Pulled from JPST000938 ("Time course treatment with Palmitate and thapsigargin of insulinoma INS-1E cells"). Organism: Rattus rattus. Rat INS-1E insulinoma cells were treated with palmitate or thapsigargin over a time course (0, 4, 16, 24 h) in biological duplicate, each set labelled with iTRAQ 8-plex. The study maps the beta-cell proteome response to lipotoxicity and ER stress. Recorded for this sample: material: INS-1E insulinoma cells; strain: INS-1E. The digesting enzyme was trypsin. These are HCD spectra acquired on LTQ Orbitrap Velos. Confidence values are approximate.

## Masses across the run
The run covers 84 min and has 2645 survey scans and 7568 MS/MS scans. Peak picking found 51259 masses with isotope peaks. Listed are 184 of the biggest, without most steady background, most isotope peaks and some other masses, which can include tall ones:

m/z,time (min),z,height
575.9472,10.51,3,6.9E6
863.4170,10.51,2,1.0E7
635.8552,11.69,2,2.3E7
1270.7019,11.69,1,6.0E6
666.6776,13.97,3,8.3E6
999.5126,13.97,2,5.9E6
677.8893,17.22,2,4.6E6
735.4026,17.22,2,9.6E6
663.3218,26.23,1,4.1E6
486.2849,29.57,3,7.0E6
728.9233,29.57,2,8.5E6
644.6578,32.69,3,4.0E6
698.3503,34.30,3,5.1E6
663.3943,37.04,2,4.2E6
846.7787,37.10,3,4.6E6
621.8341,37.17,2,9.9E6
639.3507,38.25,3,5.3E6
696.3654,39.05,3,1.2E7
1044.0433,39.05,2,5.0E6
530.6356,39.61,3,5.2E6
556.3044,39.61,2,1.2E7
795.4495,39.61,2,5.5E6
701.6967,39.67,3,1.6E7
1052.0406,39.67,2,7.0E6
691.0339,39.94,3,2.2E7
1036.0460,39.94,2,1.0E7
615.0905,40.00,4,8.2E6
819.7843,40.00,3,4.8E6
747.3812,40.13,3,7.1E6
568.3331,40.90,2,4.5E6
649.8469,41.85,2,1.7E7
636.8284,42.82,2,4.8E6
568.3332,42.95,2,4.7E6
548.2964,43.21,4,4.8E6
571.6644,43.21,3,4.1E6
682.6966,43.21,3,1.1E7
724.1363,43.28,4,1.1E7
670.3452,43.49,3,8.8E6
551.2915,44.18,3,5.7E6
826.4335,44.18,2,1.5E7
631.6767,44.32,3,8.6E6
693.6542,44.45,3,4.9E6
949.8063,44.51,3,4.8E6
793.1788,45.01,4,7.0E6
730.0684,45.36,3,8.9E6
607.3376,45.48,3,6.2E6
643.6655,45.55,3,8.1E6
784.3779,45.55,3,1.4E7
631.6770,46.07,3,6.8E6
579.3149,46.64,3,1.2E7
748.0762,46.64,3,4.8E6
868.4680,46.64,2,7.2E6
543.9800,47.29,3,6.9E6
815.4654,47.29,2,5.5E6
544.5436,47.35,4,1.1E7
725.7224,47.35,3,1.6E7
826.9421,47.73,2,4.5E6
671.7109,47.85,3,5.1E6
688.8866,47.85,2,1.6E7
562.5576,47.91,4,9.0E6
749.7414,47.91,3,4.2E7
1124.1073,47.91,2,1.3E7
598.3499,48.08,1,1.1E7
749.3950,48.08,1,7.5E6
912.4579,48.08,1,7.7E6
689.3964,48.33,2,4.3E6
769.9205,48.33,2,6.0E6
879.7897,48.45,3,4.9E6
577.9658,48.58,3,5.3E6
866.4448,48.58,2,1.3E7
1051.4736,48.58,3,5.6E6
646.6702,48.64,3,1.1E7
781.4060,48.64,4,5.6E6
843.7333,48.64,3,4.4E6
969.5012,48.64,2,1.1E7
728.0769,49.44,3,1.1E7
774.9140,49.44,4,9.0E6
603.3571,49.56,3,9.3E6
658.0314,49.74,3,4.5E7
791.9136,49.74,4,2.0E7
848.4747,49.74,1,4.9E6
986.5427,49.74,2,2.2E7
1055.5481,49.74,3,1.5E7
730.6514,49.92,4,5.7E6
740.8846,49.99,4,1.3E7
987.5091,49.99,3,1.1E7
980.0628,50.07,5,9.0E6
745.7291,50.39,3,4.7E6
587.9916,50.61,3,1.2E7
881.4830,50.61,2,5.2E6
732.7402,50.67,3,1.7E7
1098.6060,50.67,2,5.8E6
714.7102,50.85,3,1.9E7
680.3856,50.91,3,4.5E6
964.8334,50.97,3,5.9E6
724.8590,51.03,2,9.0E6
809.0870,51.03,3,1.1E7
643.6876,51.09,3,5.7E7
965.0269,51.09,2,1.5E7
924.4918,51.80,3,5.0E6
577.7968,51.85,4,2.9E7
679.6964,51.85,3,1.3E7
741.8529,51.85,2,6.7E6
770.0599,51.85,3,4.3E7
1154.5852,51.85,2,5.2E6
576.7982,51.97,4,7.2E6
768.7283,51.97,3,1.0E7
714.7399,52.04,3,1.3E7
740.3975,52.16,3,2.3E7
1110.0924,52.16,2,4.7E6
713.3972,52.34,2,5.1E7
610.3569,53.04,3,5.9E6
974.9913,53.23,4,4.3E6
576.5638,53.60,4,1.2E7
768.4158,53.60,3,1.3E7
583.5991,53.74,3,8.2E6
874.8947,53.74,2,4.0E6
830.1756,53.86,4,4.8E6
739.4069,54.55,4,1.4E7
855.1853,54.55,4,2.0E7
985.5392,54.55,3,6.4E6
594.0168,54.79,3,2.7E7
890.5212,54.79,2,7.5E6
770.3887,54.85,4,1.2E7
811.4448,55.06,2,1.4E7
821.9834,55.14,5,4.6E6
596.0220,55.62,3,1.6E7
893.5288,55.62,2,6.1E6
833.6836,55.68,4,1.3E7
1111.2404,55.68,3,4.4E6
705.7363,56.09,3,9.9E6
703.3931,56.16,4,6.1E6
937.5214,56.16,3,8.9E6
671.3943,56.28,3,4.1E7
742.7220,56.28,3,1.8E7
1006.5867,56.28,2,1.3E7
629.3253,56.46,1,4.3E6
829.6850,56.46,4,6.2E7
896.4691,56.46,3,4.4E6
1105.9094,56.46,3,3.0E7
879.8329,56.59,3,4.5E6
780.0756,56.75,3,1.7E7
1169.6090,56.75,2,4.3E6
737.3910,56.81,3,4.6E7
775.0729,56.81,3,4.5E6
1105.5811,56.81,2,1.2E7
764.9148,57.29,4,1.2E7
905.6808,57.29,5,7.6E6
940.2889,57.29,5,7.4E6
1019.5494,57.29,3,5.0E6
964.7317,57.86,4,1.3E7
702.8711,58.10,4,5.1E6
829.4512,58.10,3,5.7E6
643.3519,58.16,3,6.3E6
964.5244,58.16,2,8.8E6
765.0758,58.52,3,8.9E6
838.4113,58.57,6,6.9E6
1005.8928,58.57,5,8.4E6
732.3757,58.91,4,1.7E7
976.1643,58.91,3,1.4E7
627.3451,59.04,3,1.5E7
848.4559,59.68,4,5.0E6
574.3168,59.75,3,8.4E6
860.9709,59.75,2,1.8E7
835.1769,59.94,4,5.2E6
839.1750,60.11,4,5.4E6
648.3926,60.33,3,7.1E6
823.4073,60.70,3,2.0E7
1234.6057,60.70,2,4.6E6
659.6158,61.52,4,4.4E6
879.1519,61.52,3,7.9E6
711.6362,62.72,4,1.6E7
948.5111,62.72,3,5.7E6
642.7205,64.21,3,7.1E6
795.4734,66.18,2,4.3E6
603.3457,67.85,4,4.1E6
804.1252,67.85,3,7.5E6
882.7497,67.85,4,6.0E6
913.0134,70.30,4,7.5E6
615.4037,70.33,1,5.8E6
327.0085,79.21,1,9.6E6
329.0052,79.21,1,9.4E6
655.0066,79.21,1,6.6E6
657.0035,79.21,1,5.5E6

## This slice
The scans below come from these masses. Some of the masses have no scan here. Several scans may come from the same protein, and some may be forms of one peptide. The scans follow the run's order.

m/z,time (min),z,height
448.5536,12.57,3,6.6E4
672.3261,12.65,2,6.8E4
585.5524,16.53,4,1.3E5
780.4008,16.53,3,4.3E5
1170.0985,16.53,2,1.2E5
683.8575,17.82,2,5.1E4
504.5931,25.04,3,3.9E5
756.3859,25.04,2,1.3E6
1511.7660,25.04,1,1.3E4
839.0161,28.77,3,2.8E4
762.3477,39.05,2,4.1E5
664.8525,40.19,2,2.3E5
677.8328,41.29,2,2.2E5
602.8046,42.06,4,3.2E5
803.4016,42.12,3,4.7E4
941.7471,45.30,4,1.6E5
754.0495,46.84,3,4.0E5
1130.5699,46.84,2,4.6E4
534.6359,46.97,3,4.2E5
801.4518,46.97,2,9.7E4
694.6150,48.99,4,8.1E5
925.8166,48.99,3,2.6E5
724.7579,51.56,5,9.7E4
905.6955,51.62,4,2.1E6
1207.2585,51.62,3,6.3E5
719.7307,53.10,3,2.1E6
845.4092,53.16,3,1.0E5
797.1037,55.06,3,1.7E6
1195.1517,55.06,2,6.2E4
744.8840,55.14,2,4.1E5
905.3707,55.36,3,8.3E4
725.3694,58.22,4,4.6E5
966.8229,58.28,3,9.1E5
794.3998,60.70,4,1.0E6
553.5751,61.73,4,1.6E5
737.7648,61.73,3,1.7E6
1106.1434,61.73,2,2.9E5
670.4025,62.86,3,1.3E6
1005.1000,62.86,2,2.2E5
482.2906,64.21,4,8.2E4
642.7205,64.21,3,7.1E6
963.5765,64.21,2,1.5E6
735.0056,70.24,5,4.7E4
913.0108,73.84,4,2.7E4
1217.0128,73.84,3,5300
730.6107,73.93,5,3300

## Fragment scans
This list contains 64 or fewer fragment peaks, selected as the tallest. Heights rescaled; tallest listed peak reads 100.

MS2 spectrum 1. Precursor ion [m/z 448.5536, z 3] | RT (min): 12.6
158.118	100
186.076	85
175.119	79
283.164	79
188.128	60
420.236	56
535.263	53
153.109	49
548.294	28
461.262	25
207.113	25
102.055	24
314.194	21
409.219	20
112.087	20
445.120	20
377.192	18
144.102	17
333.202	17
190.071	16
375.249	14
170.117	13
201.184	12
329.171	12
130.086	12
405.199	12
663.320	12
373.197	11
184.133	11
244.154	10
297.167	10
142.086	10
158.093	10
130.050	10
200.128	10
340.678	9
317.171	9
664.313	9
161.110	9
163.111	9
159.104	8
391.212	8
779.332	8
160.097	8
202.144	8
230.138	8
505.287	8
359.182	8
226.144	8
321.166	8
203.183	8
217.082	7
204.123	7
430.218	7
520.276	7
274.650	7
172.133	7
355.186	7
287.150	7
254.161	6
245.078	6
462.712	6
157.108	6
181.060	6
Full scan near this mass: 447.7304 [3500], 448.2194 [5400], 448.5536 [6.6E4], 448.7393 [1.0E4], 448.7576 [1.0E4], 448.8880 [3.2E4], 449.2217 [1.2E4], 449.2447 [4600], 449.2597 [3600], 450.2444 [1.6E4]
Peptide: (+304.21)-DDEDSFRR [99%]
Source protein: 5'-3' exoribonuclease (Xrn2, A6K799, Rattus norvegicus)
Labelled peaks:
y1	175.119
y4²⁺	283.164
b1	420.236
b2	535.263
y4-NH3	548.294
y3-NH3	461.262
imm E	102.055
y2-NH3	314.194
imm R-NH3	112.087
y6²⁺	405.199
y5-NH3	663.320
internal SFR-H2O	373.197
y1-NH3	158.093
y5²⁺	340.678
b3	664.313
internal SFR	391.212
b4	779.332
y4-NH3²⁺	274.650
y7²⁺	462.712
y1-H2O	157.108

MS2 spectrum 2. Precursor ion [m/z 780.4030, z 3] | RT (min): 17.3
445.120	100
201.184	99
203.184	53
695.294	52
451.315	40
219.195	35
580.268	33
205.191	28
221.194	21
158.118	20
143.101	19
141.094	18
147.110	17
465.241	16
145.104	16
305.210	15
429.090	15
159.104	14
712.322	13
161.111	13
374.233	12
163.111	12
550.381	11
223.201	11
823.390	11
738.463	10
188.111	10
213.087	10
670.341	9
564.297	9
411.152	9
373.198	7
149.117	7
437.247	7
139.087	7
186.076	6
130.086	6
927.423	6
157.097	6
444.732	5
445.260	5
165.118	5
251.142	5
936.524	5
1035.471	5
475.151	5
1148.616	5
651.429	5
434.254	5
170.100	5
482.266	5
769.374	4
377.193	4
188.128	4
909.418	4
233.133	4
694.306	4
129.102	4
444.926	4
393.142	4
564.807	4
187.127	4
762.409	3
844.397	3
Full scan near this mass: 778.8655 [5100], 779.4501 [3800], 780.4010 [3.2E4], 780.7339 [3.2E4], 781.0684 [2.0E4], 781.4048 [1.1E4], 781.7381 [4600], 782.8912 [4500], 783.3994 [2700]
Peptide: (+304.21)-C(+57.02)DDK(+304.21)PDM(+15.99)DSTVK(+304.21) [99%]
Source protein: Elongator complex protein 1 (Elp1, Q8VHU4, Rattus norvegicus)
Labelled peaks:
b3	695.294
y1	451.315
b2	580.268
b1	465.241
cleaved tag	305.210
y2	550.381
y4	738.463
b6²⁺	670.341
b4²⁺	564.297
a1	437.247
y6-CH4SO	936.524
internal PDM(+15.99)D	475.151
y8-CH4SO	1148.616
y3	651.429
b4²⁺ M+1	564.807

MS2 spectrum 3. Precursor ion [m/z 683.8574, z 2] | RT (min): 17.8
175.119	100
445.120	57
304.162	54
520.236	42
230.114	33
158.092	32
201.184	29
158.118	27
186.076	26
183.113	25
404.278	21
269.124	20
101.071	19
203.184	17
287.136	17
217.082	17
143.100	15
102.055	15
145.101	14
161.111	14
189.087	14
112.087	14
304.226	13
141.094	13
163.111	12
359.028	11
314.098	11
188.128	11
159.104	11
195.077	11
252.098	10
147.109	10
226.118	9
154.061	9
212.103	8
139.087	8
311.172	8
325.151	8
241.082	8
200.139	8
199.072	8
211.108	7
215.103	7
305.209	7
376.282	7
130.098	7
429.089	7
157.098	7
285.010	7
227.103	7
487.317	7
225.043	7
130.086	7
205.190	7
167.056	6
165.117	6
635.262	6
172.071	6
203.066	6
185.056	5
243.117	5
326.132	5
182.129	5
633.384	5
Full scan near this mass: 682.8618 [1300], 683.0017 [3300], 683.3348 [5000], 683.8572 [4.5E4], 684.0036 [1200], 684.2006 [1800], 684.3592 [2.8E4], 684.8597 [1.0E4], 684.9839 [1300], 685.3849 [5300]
Peptide: (+304.21)-VTQVDSEER [99%]
Source protein: Nuclear envelope integral membrane protein 1 (Nemp1, M0R7R7, Rattus norvegicus)
Labelled peaks:
y1	175.119
y2	304.162
y4	520.236
y1-NH3	158.092
b1	404.278
imm Q	101.071
y2-NH3	287.136
imm E	102.055
imm R-NH3	112.087
cleaved tag	305.209
a1	376.282
b2-H2O	487.317
y5	635.262
b3	633.384

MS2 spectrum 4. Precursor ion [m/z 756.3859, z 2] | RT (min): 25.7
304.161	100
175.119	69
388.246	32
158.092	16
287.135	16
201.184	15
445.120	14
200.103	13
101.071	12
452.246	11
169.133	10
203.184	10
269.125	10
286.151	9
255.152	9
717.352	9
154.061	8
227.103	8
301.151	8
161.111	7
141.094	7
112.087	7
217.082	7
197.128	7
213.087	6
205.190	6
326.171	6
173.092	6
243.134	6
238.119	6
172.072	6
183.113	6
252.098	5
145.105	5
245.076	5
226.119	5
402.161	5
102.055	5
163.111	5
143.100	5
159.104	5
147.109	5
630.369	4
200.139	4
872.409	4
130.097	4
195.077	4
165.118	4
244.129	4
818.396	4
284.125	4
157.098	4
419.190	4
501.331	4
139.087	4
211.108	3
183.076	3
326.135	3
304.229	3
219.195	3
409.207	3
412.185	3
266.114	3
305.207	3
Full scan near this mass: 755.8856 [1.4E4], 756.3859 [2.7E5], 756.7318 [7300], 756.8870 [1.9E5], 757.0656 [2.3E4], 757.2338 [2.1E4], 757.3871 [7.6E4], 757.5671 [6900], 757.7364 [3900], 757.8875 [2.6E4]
Peptide: (+304.21)-M(+15.99)IETAQVDER [99%]
Source protein: Ras-related protein Rab-21 (Rab21, Q6AXT5, Rattus norvegicus)
Labelled peaks:
y2	304.161
y1	175.119
y1-NH3	158.092
y2-NH3	287.135
internal AQ	200.103
imm Q	101.071
b1	452.246
y2-H2O	286.151
y6	717.352
internal TAQ	301.151
imm R-NH3	112.087
internal DE-CO	217.082
internal TA	173.092
internal IE	243.134
internal DE	245.076
y3-NH3	402.161
imm E	102.055
b3-CH4SO	630.369
y7	818.396
y3	419.190
b2-CH4SO	501.331
cleaved tag	305.207

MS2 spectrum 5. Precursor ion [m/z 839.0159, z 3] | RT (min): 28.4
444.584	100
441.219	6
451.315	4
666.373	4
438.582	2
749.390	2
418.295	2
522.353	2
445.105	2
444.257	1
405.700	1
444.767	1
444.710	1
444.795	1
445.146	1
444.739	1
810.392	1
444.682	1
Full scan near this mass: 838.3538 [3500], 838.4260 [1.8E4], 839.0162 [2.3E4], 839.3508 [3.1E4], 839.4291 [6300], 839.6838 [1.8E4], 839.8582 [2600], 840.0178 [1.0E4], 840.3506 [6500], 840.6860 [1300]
Peptide: (+304.21)-LC(+57.02)NGIQDC(+57.02)M(+15.99)DGSDEGAHC(+57.02)R [60%]
Source protein: Prolow-density lipoprotein receptor-related protein 1 (Lrp1, G3V928, Rattus norvegicus), if the peptide is right
Labelled peaks:
b4	749.390
b1	418.295

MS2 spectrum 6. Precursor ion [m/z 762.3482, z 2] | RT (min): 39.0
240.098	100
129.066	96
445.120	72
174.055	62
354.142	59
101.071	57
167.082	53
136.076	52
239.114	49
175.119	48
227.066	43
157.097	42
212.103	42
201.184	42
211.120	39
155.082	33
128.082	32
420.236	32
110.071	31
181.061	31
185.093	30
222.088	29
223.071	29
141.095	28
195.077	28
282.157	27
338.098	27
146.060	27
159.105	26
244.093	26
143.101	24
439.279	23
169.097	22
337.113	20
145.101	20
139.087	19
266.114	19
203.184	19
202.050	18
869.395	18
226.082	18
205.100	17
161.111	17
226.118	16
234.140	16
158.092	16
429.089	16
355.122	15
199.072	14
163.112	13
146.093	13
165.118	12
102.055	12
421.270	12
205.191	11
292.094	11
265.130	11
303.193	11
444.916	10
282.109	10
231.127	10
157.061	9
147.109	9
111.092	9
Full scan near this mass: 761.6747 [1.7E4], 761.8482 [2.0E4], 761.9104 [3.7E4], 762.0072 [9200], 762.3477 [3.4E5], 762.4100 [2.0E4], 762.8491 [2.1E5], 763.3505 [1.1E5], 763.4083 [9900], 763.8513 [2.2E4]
Peptide: no reliable match

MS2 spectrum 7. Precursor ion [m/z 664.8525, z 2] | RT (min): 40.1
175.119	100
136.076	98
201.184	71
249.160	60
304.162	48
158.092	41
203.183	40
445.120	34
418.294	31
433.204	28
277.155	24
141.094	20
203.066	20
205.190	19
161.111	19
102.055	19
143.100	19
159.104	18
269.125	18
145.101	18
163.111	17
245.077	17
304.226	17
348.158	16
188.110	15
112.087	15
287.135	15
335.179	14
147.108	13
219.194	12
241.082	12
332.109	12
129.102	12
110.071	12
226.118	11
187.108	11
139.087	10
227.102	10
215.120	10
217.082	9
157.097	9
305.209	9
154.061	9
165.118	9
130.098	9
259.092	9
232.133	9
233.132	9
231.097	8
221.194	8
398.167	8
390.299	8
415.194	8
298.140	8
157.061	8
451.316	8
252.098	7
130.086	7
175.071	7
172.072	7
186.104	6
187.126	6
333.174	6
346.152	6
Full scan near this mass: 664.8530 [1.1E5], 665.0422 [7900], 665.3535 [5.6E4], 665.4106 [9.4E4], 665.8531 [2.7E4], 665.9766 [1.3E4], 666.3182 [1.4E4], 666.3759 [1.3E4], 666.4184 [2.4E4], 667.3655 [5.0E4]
Peptide: (+304.21)-LYLSDEER [99%]
Source protein: Pleckstrin homology domain-containing family M member 1 (Plekhm1, Q5PQS0, Rattus norvegicus)
Labelled peaks:
y1	175.119
imm Y	136.076
y2	304.162
y1-NH3	158.092
b1	418.294
y3	433.204
imm E	102.055
imm R-NH3	112.087
y2-NH3	287.135
internal SDE	332.109
cleaved tag	305.209
a1	390.299
y3-H2O	415.194

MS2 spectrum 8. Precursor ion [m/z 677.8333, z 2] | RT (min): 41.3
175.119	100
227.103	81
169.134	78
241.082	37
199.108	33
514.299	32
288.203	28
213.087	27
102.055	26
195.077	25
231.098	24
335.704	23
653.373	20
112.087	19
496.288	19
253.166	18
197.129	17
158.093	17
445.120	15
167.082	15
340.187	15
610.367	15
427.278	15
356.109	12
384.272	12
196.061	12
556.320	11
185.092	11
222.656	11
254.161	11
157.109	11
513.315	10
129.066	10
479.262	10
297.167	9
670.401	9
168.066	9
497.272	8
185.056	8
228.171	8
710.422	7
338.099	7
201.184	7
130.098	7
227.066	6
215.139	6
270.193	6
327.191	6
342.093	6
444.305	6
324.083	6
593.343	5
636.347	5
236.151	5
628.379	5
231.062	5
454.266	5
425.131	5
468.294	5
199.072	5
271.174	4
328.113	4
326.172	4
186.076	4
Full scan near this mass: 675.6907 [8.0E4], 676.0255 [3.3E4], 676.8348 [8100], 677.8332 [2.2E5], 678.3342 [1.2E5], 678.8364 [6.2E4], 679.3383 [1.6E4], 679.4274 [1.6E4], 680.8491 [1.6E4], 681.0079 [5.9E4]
Peptide: not identified

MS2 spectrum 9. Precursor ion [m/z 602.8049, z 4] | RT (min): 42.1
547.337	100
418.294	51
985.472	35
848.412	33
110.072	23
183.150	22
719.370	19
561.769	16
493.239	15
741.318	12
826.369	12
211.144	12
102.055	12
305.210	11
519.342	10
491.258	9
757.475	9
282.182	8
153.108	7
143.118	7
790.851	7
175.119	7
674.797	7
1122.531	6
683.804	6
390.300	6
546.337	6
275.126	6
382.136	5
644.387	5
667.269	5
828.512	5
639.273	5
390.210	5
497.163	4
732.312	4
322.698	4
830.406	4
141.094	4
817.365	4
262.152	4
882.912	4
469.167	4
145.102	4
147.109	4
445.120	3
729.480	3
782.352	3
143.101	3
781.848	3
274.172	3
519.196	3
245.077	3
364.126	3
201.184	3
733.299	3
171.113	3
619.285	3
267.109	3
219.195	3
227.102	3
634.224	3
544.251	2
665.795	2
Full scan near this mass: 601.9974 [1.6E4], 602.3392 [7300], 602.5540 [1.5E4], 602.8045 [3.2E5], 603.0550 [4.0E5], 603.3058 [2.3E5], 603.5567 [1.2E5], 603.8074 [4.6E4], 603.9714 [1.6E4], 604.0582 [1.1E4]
Peptide: (+304.21)-LEPLAVDEDHHEDLTQSR [99%]
Source protein: Deoxyhypusine synthase (Dhps, Q6AY53, Rattus norvegicus)
Labelled peaks:
b2	547.337
b1	418.294
y8	985.472
y7	848.412
imm H	110.072
internal PL-CO	183.150
y6	719.370
y9²⁺	561.769
y8²⁺	493.239
y12²⁺	741.318
y14²⁺	826.369
internal PL	211.144
imm E	102.055
cleaved tag	305.210
a2	519.342
y4	491.258
b4	757.475
internal PLA	282.182
internal AV-CO	143.118
y13²⁺	790.851
y1	175.119
y11-H2O²⁺	674.797
y9	1122.531
y11²⁺	683.804
a1	390.300
internal HH	275.126
internal EDH	382.136
b3	644.387
b5	828.512
y3	390.210
internal DEDH	497.163
y12-H2O²⁺	732.312
y7-H2O	830.406
y14-H2O²⁺	817.365
y2	262.152
y15²⁺	882.912
a4	729.480
y13-H2O²⁺ M+1	782.352
y13-H2O²⁺	781.848
internal EDHH	519.196
internal DE	245.077
internal EDH-H2O	364.126
internal AV	171.113
y10²⁺	619.285
internal HE	267.109
internal EP	227.102

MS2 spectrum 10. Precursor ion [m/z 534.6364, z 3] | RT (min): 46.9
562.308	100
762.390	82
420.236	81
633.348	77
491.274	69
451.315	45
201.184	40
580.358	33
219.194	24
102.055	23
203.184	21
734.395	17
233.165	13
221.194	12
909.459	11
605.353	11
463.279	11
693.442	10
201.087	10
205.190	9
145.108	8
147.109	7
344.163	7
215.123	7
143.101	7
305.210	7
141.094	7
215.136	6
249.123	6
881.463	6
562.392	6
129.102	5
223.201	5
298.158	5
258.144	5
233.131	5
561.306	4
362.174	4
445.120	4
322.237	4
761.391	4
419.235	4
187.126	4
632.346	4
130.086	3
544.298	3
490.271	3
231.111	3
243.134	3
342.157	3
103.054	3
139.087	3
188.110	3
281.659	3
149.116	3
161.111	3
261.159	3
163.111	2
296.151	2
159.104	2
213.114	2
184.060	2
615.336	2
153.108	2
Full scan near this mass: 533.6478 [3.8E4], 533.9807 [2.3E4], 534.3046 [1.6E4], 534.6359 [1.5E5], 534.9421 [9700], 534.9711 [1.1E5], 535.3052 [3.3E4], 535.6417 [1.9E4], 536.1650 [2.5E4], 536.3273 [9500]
Peptide: (+304.21)-DAAAEFLEK(+304.21) [99%]
Source protein: Kelch-like protein 25 (Klhl25, Q4KLM4, Rattus norvegicus)
Labelled peaks:
b3	562.308
b5	762.390
b1	420.236
b4	633.348
b2	491.274
y1	451.315
y2	580.358
imm E	102.055
a5	734.395
internal FL-CO	233.165
b6	909.459
a4	605.353
a2	463.279
y3	693.442
internal AE	201.087
cleaved tag	305.210
internal LE-CO	215.136
a6	881.463
b3-H2O	544.298
internal LE	243.134
internal FL	261.159
b4-H2O	615.336

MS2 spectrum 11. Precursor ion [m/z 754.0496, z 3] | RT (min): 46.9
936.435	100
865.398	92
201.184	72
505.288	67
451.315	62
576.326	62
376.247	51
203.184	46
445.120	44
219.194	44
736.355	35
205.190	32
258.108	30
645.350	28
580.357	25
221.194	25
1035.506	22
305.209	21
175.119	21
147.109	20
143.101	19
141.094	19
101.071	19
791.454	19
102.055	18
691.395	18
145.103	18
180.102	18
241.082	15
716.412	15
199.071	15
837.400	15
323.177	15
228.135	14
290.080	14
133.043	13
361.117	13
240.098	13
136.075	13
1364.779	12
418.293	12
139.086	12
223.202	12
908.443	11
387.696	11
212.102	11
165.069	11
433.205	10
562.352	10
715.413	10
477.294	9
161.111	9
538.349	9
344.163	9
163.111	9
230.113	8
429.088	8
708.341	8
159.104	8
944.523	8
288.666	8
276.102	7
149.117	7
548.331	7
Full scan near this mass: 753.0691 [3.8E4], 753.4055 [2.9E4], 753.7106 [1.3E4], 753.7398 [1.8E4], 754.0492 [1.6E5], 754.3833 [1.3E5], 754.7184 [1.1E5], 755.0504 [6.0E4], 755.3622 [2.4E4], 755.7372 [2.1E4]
Peptide: (+304.21)-AEAC(+57.02)EAVQEIM(+15.99)QEK(+304.21) [99%]
Source protein: Trifunctional purine biosynthetic protein adenosine-3 (Gart, A6JLG8, Rattus norvegicus)
Labelled peaks:
b6	936.435
b5	865.398
b2	505.288
y1	451.315
b3	576.326
b1	376.247
b4	736.355
y2	580.357
b7	1035.506
cleaved tag	305.209
imm Q	101.071
y4-CH4SO	791.454
imm E	102.055
a5	837.400
imm C(cam)	133.043
internal EAC(+57.02)	361.117
a6	908.443
y2-H2O	562.352
a2	477.294
a3	548.331

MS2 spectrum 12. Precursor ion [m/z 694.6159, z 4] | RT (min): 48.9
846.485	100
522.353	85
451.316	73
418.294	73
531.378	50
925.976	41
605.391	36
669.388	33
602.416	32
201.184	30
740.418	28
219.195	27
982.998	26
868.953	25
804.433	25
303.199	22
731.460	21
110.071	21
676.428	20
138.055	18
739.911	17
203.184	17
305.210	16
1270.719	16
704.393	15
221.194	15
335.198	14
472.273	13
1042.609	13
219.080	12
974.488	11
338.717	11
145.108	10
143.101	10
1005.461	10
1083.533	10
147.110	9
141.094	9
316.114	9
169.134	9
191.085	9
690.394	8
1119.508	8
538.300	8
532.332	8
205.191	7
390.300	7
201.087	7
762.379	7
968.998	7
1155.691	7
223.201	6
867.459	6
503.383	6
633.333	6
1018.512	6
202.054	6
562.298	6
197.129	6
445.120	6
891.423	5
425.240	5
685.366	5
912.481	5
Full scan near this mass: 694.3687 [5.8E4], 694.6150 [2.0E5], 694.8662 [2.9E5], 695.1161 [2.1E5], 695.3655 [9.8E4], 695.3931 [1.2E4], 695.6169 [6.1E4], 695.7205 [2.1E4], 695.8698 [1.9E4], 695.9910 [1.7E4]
Peptide: (+304.21)-LLAEDPVLDHAEENNAAM(+15.99)AK(+304.21) [99%]
Source protein: Uracil phosphoribosyltransferase homolog (Uprt, A0A8I6G3Q5, Rattus norvegicus)
Labelled peaks:
b5	846.485
y2	522.353
y1	451.316
b1	418.294
b2	531.378
b14²⁺	925.976
y3-CH4SO	605.391
y3	669.388
b3	602.416
y4	740.418
b15²⁺	982.998
b13²⁺	868.953
b12²⁺	804.433
y3-CH4SO²⁺	303.199
b4	731.460
imm H	110.071
y4-CH4SO	676.428
b11²⁺	739.911
cleaved tag	305.210
b9	1270.719
b10²⁺	704.393
y3²⁺	335.198
b7	1042.609
internal AM(+15.99)	219.080
b15-NH3²⁺	974.488
internal AED	316.114
internal PV-CO	169.134
internal AM(+15.99)-CO	191.085
a1	390.300
internal AE	201.087
b8	1155.691
a2	503.383
internal PVLDHA	633.333
b16²⁺	1018.512
internal PVLDH	562.298
internal PV	197.129
internal DPVL	425.240

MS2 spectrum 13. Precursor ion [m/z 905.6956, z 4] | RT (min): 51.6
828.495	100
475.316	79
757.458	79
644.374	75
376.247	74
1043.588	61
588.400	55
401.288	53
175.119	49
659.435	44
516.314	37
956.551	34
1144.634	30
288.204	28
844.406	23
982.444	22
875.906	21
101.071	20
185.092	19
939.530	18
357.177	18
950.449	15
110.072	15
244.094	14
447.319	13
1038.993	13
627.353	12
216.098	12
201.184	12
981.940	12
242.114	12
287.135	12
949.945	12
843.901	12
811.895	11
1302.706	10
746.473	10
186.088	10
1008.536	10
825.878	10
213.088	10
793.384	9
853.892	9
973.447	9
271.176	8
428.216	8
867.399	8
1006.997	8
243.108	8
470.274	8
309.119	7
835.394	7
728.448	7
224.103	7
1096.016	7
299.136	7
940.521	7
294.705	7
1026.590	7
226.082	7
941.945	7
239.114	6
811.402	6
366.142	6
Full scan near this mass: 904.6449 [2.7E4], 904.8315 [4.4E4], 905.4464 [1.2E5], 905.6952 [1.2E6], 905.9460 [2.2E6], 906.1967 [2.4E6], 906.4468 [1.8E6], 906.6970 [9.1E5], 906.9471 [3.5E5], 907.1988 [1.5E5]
Peptide: (+304.21)-AVLASM(+15.99)DNENM(+15.99)HTPDIGGQGTTSQAIQDIIR [99%]
Source protein: Isocitrate dehydrogenase [NAD] subunit gamma 1, mitochondrial (Idh3g, P41565, Rattus norvegicus)
Labelled peaks:
y7	828.495
b2	475.316
y6	757.458
y5	644.374
b1	376.247
y9	1043.588
b3	588.400
y3	401.288
y1	175.119
b4	659.435
y4	516.314
y8	956.551
y10	1144.634
y2	288.204
b15²⁺ M+1	982.444
b13²⁺	875.906
imm Q	101.071
internal PD-CO	185.092
y8-NH3	939.530
internal IQD	357.177
imm H	110.072
internal NE	244.094
a2	447.319
y5-NH3	627.353
internal SQ	216.098
b15²⁺	981.940
internal QGT	287.135
y30⁴⁺	811.895
y12	1302.706
b5	746.473
internal GQ	186.088
b7	1008.536
internal PD	213.088
y2-NH3	271.176
internal AIQD	428.216
b13-NH3²⁺	867.399
internal GGQ	243.108
y8-NH3 M+1	940.521
internal NE-H2O	226.082
internal HT	239.114

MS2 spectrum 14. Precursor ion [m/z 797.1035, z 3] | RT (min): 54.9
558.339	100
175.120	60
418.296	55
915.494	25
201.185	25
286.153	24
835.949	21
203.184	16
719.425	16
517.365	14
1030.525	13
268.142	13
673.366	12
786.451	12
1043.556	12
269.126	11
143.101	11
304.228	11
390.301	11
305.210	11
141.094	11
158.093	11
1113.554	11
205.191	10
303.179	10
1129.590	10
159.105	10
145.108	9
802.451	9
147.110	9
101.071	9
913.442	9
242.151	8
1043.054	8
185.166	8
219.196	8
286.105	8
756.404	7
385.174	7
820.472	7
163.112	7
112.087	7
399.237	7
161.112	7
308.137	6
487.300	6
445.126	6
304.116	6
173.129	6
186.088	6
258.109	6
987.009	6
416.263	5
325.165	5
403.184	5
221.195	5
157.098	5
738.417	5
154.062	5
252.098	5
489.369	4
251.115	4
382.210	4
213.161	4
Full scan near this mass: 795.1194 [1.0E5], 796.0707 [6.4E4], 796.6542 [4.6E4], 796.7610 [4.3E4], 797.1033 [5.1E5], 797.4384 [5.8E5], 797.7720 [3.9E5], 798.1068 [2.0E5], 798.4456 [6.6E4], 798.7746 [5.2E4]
Peptide: (+304.21)-LVSDTVGQRVDEIDAAIQR [99%]
Source protein: Microtubule-actin cross-linking factor 1 (Macf1, D3ZHV2, Rattus norvegicus)
Labelled peaks:
y5	558.339
y1	175.120
b1	418.296
y8	915.494
y2-NH3	286.153
y15²⁺	835.949
b4	719.425
b2	517.365
y9	1030.525
y6	673.366
y7	786.451
a1	390.301
cleaved tag	305.210
y1-NH3	158.093
y2	303.179
y10	1129.590
imm Q	101.071
internal IQ	242.151
internal SDT-H2O	286.105
b5	820.472
imm R-NH3	112.087
y3-NH3	399.237
y4	487.300
internal SDT	304.116
internal GQ	186.088
internal DAA	258.109
y3	416.263
internal VSDT	403.184
internal VG	157.098
a2	489.369

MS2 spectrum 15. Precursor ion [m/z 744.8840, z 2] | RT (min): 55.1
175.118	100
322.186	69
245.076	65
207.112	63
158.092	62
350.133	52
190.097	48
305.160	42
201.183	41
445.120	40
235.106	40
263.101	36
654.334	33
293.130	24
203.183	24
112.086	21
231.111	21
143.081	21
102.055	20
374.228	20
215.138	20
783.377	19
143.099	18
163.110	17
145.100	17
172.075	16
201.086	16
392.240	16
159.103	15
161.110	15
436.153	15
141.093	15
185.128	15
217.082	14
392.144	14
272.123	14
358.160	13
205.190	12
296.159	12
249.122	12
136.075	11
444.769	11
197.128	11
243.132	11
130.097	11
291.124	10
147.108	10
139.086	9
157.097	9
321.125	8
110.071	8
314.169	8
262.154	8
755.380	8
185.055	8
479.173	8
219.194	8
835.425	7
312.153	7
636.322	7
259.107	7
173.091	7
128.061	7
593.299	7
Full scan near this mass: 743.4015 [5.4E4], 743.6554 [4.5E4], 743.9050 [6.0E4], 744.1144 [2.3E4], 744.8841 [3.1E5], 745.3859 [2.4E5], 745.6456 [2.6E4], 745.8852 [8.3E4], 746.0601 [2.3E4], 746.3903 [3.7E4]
Peptide: (+304.21)-SFDEIAAEFR [99%]
Source protein: Solute carrier family 2, facilitated glucose transporter member 2 (Slc2a2, P12336, Rattus norvegicus)
Labelled peaks:
y1	175.118
y2	322.186
y1-NH3	158.092
y2-NH3	305.160
b3	654.334
imm R-NH3	112.086
imm E	102.055
b4	783.377
b1	392.240
internal FDE	392.144
internal AAE	272.123
internal DEI	358.160
internal EIA-H2O	296.159
internal EIA	314.169
a4	755.380
y7	835.425
b3-H2O	636.322
y5	593.299

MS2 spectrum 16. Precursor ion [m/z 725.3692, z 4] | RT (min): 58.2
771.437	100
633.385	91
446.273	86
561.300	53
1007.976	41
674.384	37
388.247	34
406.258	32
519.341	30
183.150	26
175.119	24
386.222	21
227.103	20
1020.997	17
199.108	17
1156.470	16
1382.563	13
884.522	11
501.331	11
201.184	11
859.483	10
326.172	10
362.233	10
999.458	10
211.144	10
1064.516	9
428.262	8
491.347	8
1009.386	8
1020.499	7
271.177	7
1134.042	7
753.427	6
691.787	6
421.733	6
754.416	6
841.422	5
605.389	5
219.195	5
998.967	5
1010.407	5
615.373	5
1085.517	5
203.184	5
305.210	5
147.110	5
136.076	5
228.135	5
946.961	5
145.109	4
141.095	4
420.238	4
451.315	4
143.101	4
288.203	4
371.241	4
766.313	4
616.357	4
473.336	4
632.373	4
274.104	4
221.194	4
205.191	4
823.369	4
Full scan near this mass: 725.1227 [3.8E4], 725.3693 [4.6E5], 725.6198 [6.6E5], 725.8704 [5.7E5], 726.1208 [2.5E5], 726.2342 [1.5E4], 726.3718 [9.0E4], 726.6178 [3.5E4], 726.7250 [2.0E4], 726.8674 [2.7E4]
Peptide: (+304.21)-TLNPEFNERFEW(+31.99)DLPLDGTLR [85%]
Source protein: Extended synaptotagmin-1 (Esyt1, A6KSE8, Rattus norvegicus)
Labelled peaks:
y7	771.437
b3	633.385
y4	446.273
y5	561.300
b13²⁺	1007.976
y6	674.384
b1	406.258
b2	519.341
internal LP-CO	183.150
y1	175.119
y7²⁺	386.222
internal PE	227.103
internal PE-CO	199.108
y8	884.522
b2-H2O	501.331
b5	859.483
internal DLP	326.172
b13-NH3²⁺	999.458
internal LP	211.144
b14²⁺	1064.516
y4-H2O	428.262
a2	491.347
y16²⁺	1020.499
y2-NH3	271.177
y7-H2O	753.427
y7-NH3	754.416
b11²⁺	841.422
a3	605.389
b13-H2O²⁺	998.967
b3-H2O	615.373
cleaved tag	305.210
internal LN	228.135
y15²⁺	946.961
y2	288.203
y3-H2O	371.241
b3-NH3	616.357
internal DGT	274.104

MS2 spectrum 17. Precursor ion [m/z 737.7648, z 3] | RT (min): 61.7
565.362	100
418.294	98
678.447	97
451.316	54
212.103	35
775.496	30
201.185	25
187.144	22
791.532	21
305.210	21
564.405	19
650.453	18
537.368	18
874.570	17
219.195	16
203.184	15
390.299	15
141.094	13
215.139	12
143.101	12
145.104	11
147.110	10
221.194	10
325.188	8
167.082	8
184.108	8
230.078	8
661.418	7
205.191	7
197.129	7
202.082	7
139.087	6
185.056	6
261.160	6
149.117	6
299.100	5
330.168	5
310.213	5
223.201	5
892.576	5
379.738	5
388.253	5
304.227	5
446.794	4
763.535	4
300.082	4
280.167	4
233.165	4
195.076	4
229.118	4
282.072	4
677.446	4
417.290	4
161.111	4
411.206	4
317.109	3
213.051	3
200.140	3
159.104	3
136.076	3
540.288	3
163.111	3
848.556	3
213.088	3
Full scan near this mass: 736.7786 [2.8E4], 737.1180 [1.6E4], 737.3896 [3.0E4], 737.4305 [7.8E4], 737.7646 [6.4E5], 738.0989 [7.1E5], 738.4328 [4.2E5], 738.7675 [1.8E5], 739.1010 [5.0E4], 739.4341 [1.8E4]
Peptide: (+304.21)-IFLITLDNSDPNLK(+304.21) [99%]
Source protein: Ubiquitin conjugation factor E4 A (Ube4a, Q6P7A2, Rattus norvegicus)
Labelled peaks:
b2	565.362
b1	418.294
b3	678.447
y1	451.316
internal PN	212.103
y4	775.496
internal IT-CO	187.144
b4	791.532
cleaved tag	305.210
y2	564.405
a3	650.453
a2	537.368
b5-H2O	874.570
a1	390.299
internal IT	215.139
internal PNL	325.188
internal PN-CO	184.108
internal DN	230.078
y3-NH3	661.418
internal IT-H2O	197.129
internal NS	202.082
internal FL	261.160
internal DNS-H2O	299.100
internal TLD	330.168
b5	892.576
y4-NH3²⁺	379.738
y4²⁺	388.253
a4	763.535
internal FL-CO	233.165
internal LD	229.118
internal DNS	317.109
internal DP	213.088

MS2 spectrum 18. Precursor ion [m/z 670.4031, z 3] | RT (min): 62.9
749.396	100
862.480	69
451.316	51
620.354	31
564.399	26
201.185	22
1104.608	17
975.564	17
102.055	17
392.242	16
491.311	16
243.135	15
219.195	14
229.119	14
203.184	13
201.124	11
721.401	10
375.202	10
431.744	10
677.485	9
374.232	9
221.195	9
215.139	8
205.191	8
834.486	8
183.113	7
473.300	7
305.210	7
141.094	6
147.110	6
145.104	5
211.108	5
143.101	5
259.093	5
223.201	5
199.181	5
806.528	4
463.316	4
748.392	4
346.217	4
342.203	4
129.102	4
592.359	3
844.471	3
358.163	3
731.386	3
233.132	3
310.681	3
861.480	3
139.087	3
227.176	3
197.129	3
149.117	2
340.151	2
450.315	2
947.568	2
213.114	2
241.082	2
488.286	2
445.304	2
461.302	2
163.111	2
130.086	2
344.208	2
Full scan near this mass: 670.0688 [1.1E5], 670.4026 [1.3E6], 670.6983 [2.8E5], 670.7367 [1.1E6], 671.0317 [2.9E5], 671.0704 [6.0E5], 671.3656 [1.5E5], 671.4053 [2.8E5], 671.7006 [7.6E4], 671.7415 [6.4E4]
Peptide: (+304.21)-SVEELLEVELLK(+304.21) [99%]
Source protein: Kinectin 1 (Ktn1, A0A8I6A4W2, Rattus norvegicus)
Labelled peaks:
b4	749.396
b5	862.480
y1	451.316
b3	620.354
y2	564.399
b7	1104.608
b6	975.564
imm E	102.055
b1	392.242
b2	491.311
internal EL	243.135
internal VE	229.119
internal VE-CO	201.124
a4	721.401
y3	677.485
internal EL-CO	215.139
a5	834.486
b2-H2O	473.300
cleaved tag	305.210
internal VE-H2O	211.108
internal EE	259.093
internal LL-CO	199.181
y4	806.528
a2	463.316
internal LEV	342.203
a3	592.359
b5-H2O	844.471
internal VEE	358.163
b4-H2O	731.386
internal LL	227.176
internal VEE-H2O	340.151
a6	947.568
internal EE-H2O	241.082

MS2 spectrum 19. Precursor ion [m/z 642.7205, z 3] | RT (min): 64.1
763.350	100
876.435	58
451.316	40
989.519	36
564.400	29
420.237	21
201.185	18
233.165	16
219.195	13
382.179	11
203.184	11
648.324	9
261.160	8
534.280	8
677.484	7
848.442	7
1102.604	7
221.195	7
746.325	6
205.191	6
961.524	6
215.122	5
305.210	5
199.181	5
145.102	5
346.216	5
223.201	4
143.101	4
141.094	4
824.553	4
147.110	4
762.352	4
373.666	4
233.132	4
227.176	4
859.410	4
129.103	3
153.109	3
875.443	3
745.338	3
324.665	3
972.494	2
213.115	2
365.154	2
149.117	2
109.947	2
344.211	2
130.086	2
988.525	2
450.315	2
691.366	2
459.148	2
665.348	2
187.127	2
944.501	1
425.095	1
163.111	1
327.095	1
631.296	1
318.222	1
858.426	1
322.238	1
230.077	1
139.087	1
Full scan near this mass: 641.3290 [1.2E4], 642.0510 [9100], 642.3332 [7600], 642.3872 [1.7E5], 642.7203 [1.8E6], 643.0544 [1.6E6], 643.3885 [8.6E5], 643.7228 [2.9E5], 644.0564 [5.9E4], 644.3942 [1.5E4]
Peptide: (+304.21)-DNNDLLLFILK(+304.21) [99%]
Source protein: DNA replication licensing factor MCM2 (Mcm2, D3ZP96, Rattus norvegicus)
Labelled peaks:
b4	763.350
b5	876.435
y1	451.316
b6	989.519
y2	564.400
b1	420.237
internal LF-CO	233.165
b3	648.324
internal LF	261.160
b2	534.280
y3	677.484
a5	848.442
b7	1102.604
b4-NH3	746.325
a6	961.524
cleaved tag	305.210
internal LL-CO	199.181
y4	824.553
internal LL	227.176
b5-NH3	859.410
b4-H2O	745.338
b6-NH3	972.494
b3-NH3	631.296
b5-H2O	858.426
internal ND	230.077

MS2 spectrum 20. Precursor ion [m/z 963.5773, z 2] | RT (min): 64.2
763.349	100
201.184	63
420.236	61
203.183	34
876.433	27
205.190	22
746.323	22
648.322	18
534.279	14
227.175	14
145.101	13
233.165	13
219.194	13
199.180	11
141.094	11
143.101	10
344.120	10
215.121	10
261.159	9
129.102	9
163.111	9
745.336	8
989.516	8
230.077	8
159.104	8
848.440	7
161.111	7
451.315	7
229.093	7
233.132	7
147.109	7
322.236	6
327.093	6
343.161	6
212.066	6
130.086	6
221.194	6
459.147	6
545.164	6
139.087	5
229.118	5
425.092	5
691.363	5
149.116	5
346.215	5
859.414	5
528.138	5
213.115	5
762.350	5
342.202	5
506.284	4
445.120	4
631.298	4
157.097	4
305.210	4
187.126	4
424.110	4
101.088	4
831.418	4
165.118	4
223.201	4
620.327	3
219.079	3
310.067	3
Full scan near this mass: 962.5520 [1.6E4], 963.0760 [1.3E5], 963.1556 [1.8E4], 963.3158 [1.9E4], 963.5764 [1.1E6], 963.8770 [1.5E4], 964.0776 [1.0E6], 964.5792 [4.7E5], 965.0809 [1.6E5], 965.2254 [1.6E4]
The same neutral mass as scan 19, in a different charge state and at about the same time. Shared peaks include that scan's b1, b2, b3, b4, b5, b6 and y1.
Peptide: (+304.21)-DNNDLLLFILK(+304.21) [99%]
Source protein: DNA replication licensing factor MCM2 (Mcm2, D3ZP96, Rattus norvegicus)
Labelled peaks:
b4	763.349
b1	420.236
b5	876.433
b4-NH3	746.323
b3	648.322
b2	534.279
internal NND	344.120
b4-H2O	745.336
b6	989.516
a5	848.440
y1	451.315
internal NDL	343.161
internal DLL	342.202
a2	506.284
b3-NH3	631.298
cleaved tag	305.210
a3	620.327

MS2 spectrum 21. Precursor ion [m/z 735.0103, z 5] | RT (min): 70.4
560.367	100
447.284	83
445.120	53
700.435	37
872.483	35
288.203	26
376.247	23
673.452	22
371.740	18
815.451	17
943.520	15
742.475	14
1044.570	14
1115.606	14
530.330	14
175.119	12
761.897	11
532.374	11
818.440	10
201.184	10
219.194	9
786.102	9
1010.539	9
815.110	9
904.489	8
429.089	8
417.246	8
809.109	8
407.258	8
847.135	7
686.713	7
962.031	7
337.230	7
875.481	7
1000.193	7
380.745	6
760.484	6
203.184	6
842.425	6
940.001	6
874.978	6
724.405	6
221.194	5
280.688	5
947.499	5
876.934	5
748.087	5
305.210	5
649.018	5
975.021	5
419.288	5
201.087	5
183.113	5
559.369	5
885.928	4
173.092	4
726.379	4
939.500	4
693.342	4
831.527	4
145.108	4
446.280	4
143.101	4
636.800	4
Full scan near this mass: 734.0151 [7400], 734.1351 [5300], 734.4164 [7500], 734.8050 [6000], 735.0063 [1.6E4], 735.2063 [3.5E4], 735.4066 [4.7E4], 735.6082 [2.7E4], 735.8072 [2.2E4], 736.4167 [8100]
Peptide: not identified

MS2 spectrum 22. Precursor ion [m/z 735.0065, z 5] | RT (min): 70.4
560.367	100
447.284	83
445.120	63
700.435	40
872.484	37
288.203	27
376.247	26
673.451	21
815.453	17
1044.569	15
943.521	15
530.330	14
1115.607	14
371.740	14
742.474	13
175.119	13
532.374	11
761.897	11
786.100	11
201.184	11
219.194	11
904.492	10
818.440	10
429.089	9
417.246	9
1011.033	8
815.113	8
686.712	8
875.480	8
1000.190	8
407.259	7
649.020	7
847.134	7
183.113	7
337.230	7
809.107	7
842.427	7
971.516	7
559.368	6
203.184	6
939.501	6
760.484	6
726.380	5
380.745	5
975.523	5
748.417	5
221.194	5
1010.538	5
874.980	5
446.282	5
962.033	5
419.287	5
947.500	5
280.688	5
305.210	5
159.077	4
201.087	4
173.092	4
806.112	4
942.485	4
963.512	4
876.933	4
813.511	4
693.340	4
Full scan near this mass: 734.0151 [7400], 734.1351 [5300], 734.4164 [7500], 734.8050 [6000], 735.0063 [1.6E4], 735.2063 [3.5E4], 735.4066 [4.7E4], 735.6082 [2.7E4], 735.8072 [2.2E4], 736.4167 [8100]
Peptide: unknown

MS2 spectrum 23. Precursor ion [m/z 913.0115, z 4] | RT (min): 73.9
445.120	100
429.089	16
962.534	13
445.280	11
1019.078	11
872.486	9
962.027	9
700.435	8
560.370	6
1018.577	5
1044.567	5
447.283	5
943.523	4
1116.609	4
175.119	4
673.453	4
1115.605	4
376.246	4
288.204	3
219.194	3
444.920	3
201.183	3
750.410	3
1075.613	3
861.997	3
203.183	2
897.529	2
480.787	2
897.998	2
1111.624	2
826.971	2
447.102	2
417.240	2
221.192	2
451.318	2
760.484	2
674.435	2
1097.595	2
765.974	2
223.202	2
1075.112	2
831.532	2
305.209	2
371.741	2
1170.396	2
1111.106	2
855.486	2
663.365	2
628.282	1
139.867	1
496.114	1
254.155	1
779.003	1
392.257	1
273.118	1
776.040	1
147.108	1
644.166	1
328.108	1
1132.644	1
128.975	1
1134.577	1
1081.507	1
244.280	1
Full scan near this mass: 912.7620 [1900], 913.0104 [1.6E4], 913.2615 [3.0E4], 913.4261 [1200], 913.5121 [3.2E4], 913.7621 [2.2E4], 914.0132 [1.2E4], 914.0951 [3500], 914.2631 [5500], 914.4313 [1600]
Peptide: (+304.21)-AAIISAEGDSK(+304.21)AAELIANSLATAGDGLIELR [99%]
Source protein: Prohibitin 1 (Phb1, P67779, Rattus norvegicus)
Labelled peaks:
b14²⁺ M+1	962.534
b15²⁺ M+1	1019.078
y8	872.486
b14²⁺	962.027
y6	700.435
b3	560.370
b15²⁺	1018.577
y10	1044.567
b2	447.283
y9	943.523
y11 M+1	1116.609
y1	175.119
b4	673.453
y11	1115.605
b1	376.246
y2	288.204
b16²⁺ M+1	1075.613
b12²⁺	861.997
b13²⁺	897.529
y3	417.240
b5	760.484
y11-H2O	1097.595
b16²⁺	1075.112
b6	831.532
cleaved tag	305.209
internal ANS	273.118

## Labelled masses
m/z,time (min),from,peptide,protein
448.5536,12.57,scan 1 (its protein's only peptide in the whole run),(+304.21)-DDEDSFRR,Xrn2 (rests on one peptide)
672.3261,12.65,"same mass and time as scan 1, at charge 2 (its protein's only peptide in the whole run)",(+304.21)-DDEDSFRR,Xrn2 (rests on one peptide)
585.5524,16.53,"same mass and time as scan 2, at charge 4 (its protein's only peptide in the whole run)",(+304.21)-C(+57.02)DDK(+304.21)PDM(+15.99)DSTVK(+304.21),Elp1 (rests on one peptide)
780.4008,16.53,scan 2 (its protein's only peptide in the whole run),(+304.21)-C(+57.02)DDK(+304.21)PDM(+15.99)DSTVK(+304.21),Elp1 (rests on one peptide)
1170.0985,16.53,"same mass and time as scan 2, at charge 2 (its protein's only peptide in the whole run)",(+304.21)-C(+57.02)DDK(+304.21)PDM(+15.99)DSTVK(+304.21),Elp1 (rests on one peptide)
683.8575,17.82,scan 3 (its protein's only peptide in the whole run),(+304.21)-VTQVDSEER,Nemp1 (rests on one peptide)
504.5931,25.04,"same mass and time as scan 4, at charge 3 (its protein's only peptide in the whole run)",(+304.21)-M(+15.99)IETAQVDER,Rab21 (rests on one peptide)
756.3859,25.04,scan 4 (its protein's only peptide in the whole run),(+304.21)-M(+15.99)IETAQVDER,Rab21 (rests on one peptide)
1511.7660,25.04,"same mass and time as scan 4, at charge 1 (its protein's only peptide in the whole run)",(+304.21)-M(+15.99)IETAQVDER,Rab21 (rests on one peptide)
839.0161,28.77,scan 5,(+304.21)-LC(+57.02)NGIQDC(+57.02)M(+15.99)DGSDEGAHC(+57.02)R (uncertain),"Lrp1, if the peptide is right"
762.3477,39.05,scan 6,no label,-
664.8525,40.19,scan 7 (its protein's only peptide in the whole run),(+304.21)-LYLSDEER,Plekhm1 (rests on one peptide)
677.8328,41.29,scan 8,no label,-
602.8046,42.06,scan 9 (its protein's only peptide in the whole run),(+304.21)-LEPLAVDEDHHEDLTQSR,Dhps (rests on one peptide)
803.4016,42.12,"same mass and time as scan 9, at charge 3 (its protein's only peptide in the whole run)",(+304.21)-LEPLAVDEDHHEDLTQSR,Dhps (rests on one peptide)
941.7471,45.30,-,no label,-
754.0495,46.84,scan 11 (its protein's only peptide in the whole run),(+304.21)-AEAC(+57.02)EAVQEIM(+15.99)QEK(+304.21),Gart (rests on one peptide)
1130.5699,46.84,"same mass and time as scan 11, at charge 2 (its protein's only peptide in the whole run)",(+304.21)-AEAC(+57.02)EAVQEIM(+15.99)QEK(+304.21),Gart (rests on one peptide)
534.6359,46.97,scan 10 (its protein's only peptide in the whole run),(+304.21)-DAAAEFLEK(+304.21),Klhl25 (rests on one peptide)
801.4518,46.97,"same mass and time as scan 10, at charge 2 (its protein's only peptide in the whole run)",(+304.21)-DAAAEFLEK(+304.21),Klhl25 (rests on one peptide)
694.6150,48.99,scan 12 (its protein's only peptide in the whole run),(+304.21)-LLAEDPVLDHAEENNAAM(+15.99)AK(+304.21),Uprt (rests on one peptide)
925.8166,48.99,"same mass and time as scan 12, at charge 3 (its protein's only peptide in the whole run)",(+304.21)-LLAEDPVLDHAEENNAAM(+15.99)AK(+304.21),Uprt (rests on one peptide)
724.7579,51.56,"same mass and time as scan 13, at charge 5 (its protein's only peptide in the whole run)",(+304.21)-AVLASM(+15.99)DNENM(+15.99)HTPDIGGQGTTSQAIQDIIR,Idh3g (rests on one peptide)
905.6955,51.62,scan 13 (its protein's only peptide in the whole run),(+304.21)-AVLASM(+15.99)DNENM(+15.99)HTPDIGGQGTTSQAIQDIIR,Idh3g (rests on one peptide)
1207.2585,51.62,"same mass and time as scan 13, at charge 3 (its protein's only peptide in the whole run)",(+304.21)-AVLASM(+15.99)DNENM(+15.99)HTPDIGGQGTTSQAIQDIIR,Idh3g (rests on one peptide)
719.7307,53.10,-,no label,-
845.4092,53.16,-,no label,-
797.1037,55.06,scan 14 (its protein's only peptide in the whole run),(+304.21)-LVSDTVGQRVDEIDAAIQR,Macf1 (rests on one peptide)
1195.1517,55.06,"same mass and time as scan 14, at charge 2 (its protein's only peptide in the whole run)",(+304.21)-LVSDTVGQRVDEIDAAIQR,Macf1 (rests on one peptide)
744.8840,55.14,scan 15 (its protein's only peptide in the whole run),(+304.21)-SFDEIAAEFR,Slc2a2 (rests on one peptide)
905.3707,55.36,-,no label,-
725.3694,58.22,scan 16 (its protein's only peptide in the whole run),(+304.21)-TLNPEFNERFEW(+31.99)DLPLDGTLR,Esyt1 (rests on one peptide)
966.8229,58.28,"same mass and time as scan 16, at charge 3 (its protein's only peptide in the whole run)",(+304.21)-TLNPEFNERFEW(+31.99)DLPLDGTLR,Esyt1 (rests on one peptide)
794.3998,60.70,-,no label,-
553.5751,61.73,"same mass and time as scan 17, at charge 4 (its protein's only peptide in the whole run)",(+304.21)-IFLITLDNSDPNLK(+304.21),Ube4a (rests on one peptide)
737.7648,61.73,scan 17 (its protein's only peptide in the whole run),(+304.21)-IFLITLDNSDPNLK(+304.21),Ube4a (rests on one peptide)
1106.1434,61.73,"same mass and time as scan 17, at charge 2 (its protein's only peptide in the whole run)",(+304.21)-IFLITLDNSDPNLK(+304.21),Ube4a (rests on one peptide)
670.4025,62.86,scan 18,(+304.21)-SVEELLEVELLK(+304.21),Ktn1
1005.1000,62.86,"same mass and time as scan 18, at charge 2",(+304.21)-SVEELLEVELLK(+304.21),Ktn1
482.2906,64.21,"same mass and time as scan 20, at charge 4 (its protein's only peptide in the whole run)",(+304.21)-DNNDLLLFILK(+304.21),Mcm2 (rests on one peptide)
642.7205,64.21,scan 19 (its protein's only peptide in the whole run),(+304.21)-DNNDLLLFILK(+304.21),Mcm2 (rests on one peptide)
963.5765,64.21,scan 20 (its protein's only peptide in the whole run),(+304.21)-DNNDLLLFILK(+304.21),Mcm2 (rests on one peptide)
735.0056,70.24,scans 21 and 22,no label,-
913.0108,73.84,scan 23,(+304.21)-AAIISAEGDSK(+304.21)AAELIANSLATAGDGLIELR,Phb1
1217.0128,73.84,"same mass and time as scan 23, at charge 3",(+304.21)-AAIISAEGDSK(+304.21)AAELIANSLATAGDGLIELR,Phb1
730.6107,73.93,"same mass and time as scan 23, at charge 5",(+304.21)-AAIISAEGDSK(+304.21)AAELIANSLATAGDGLIELR,Phb1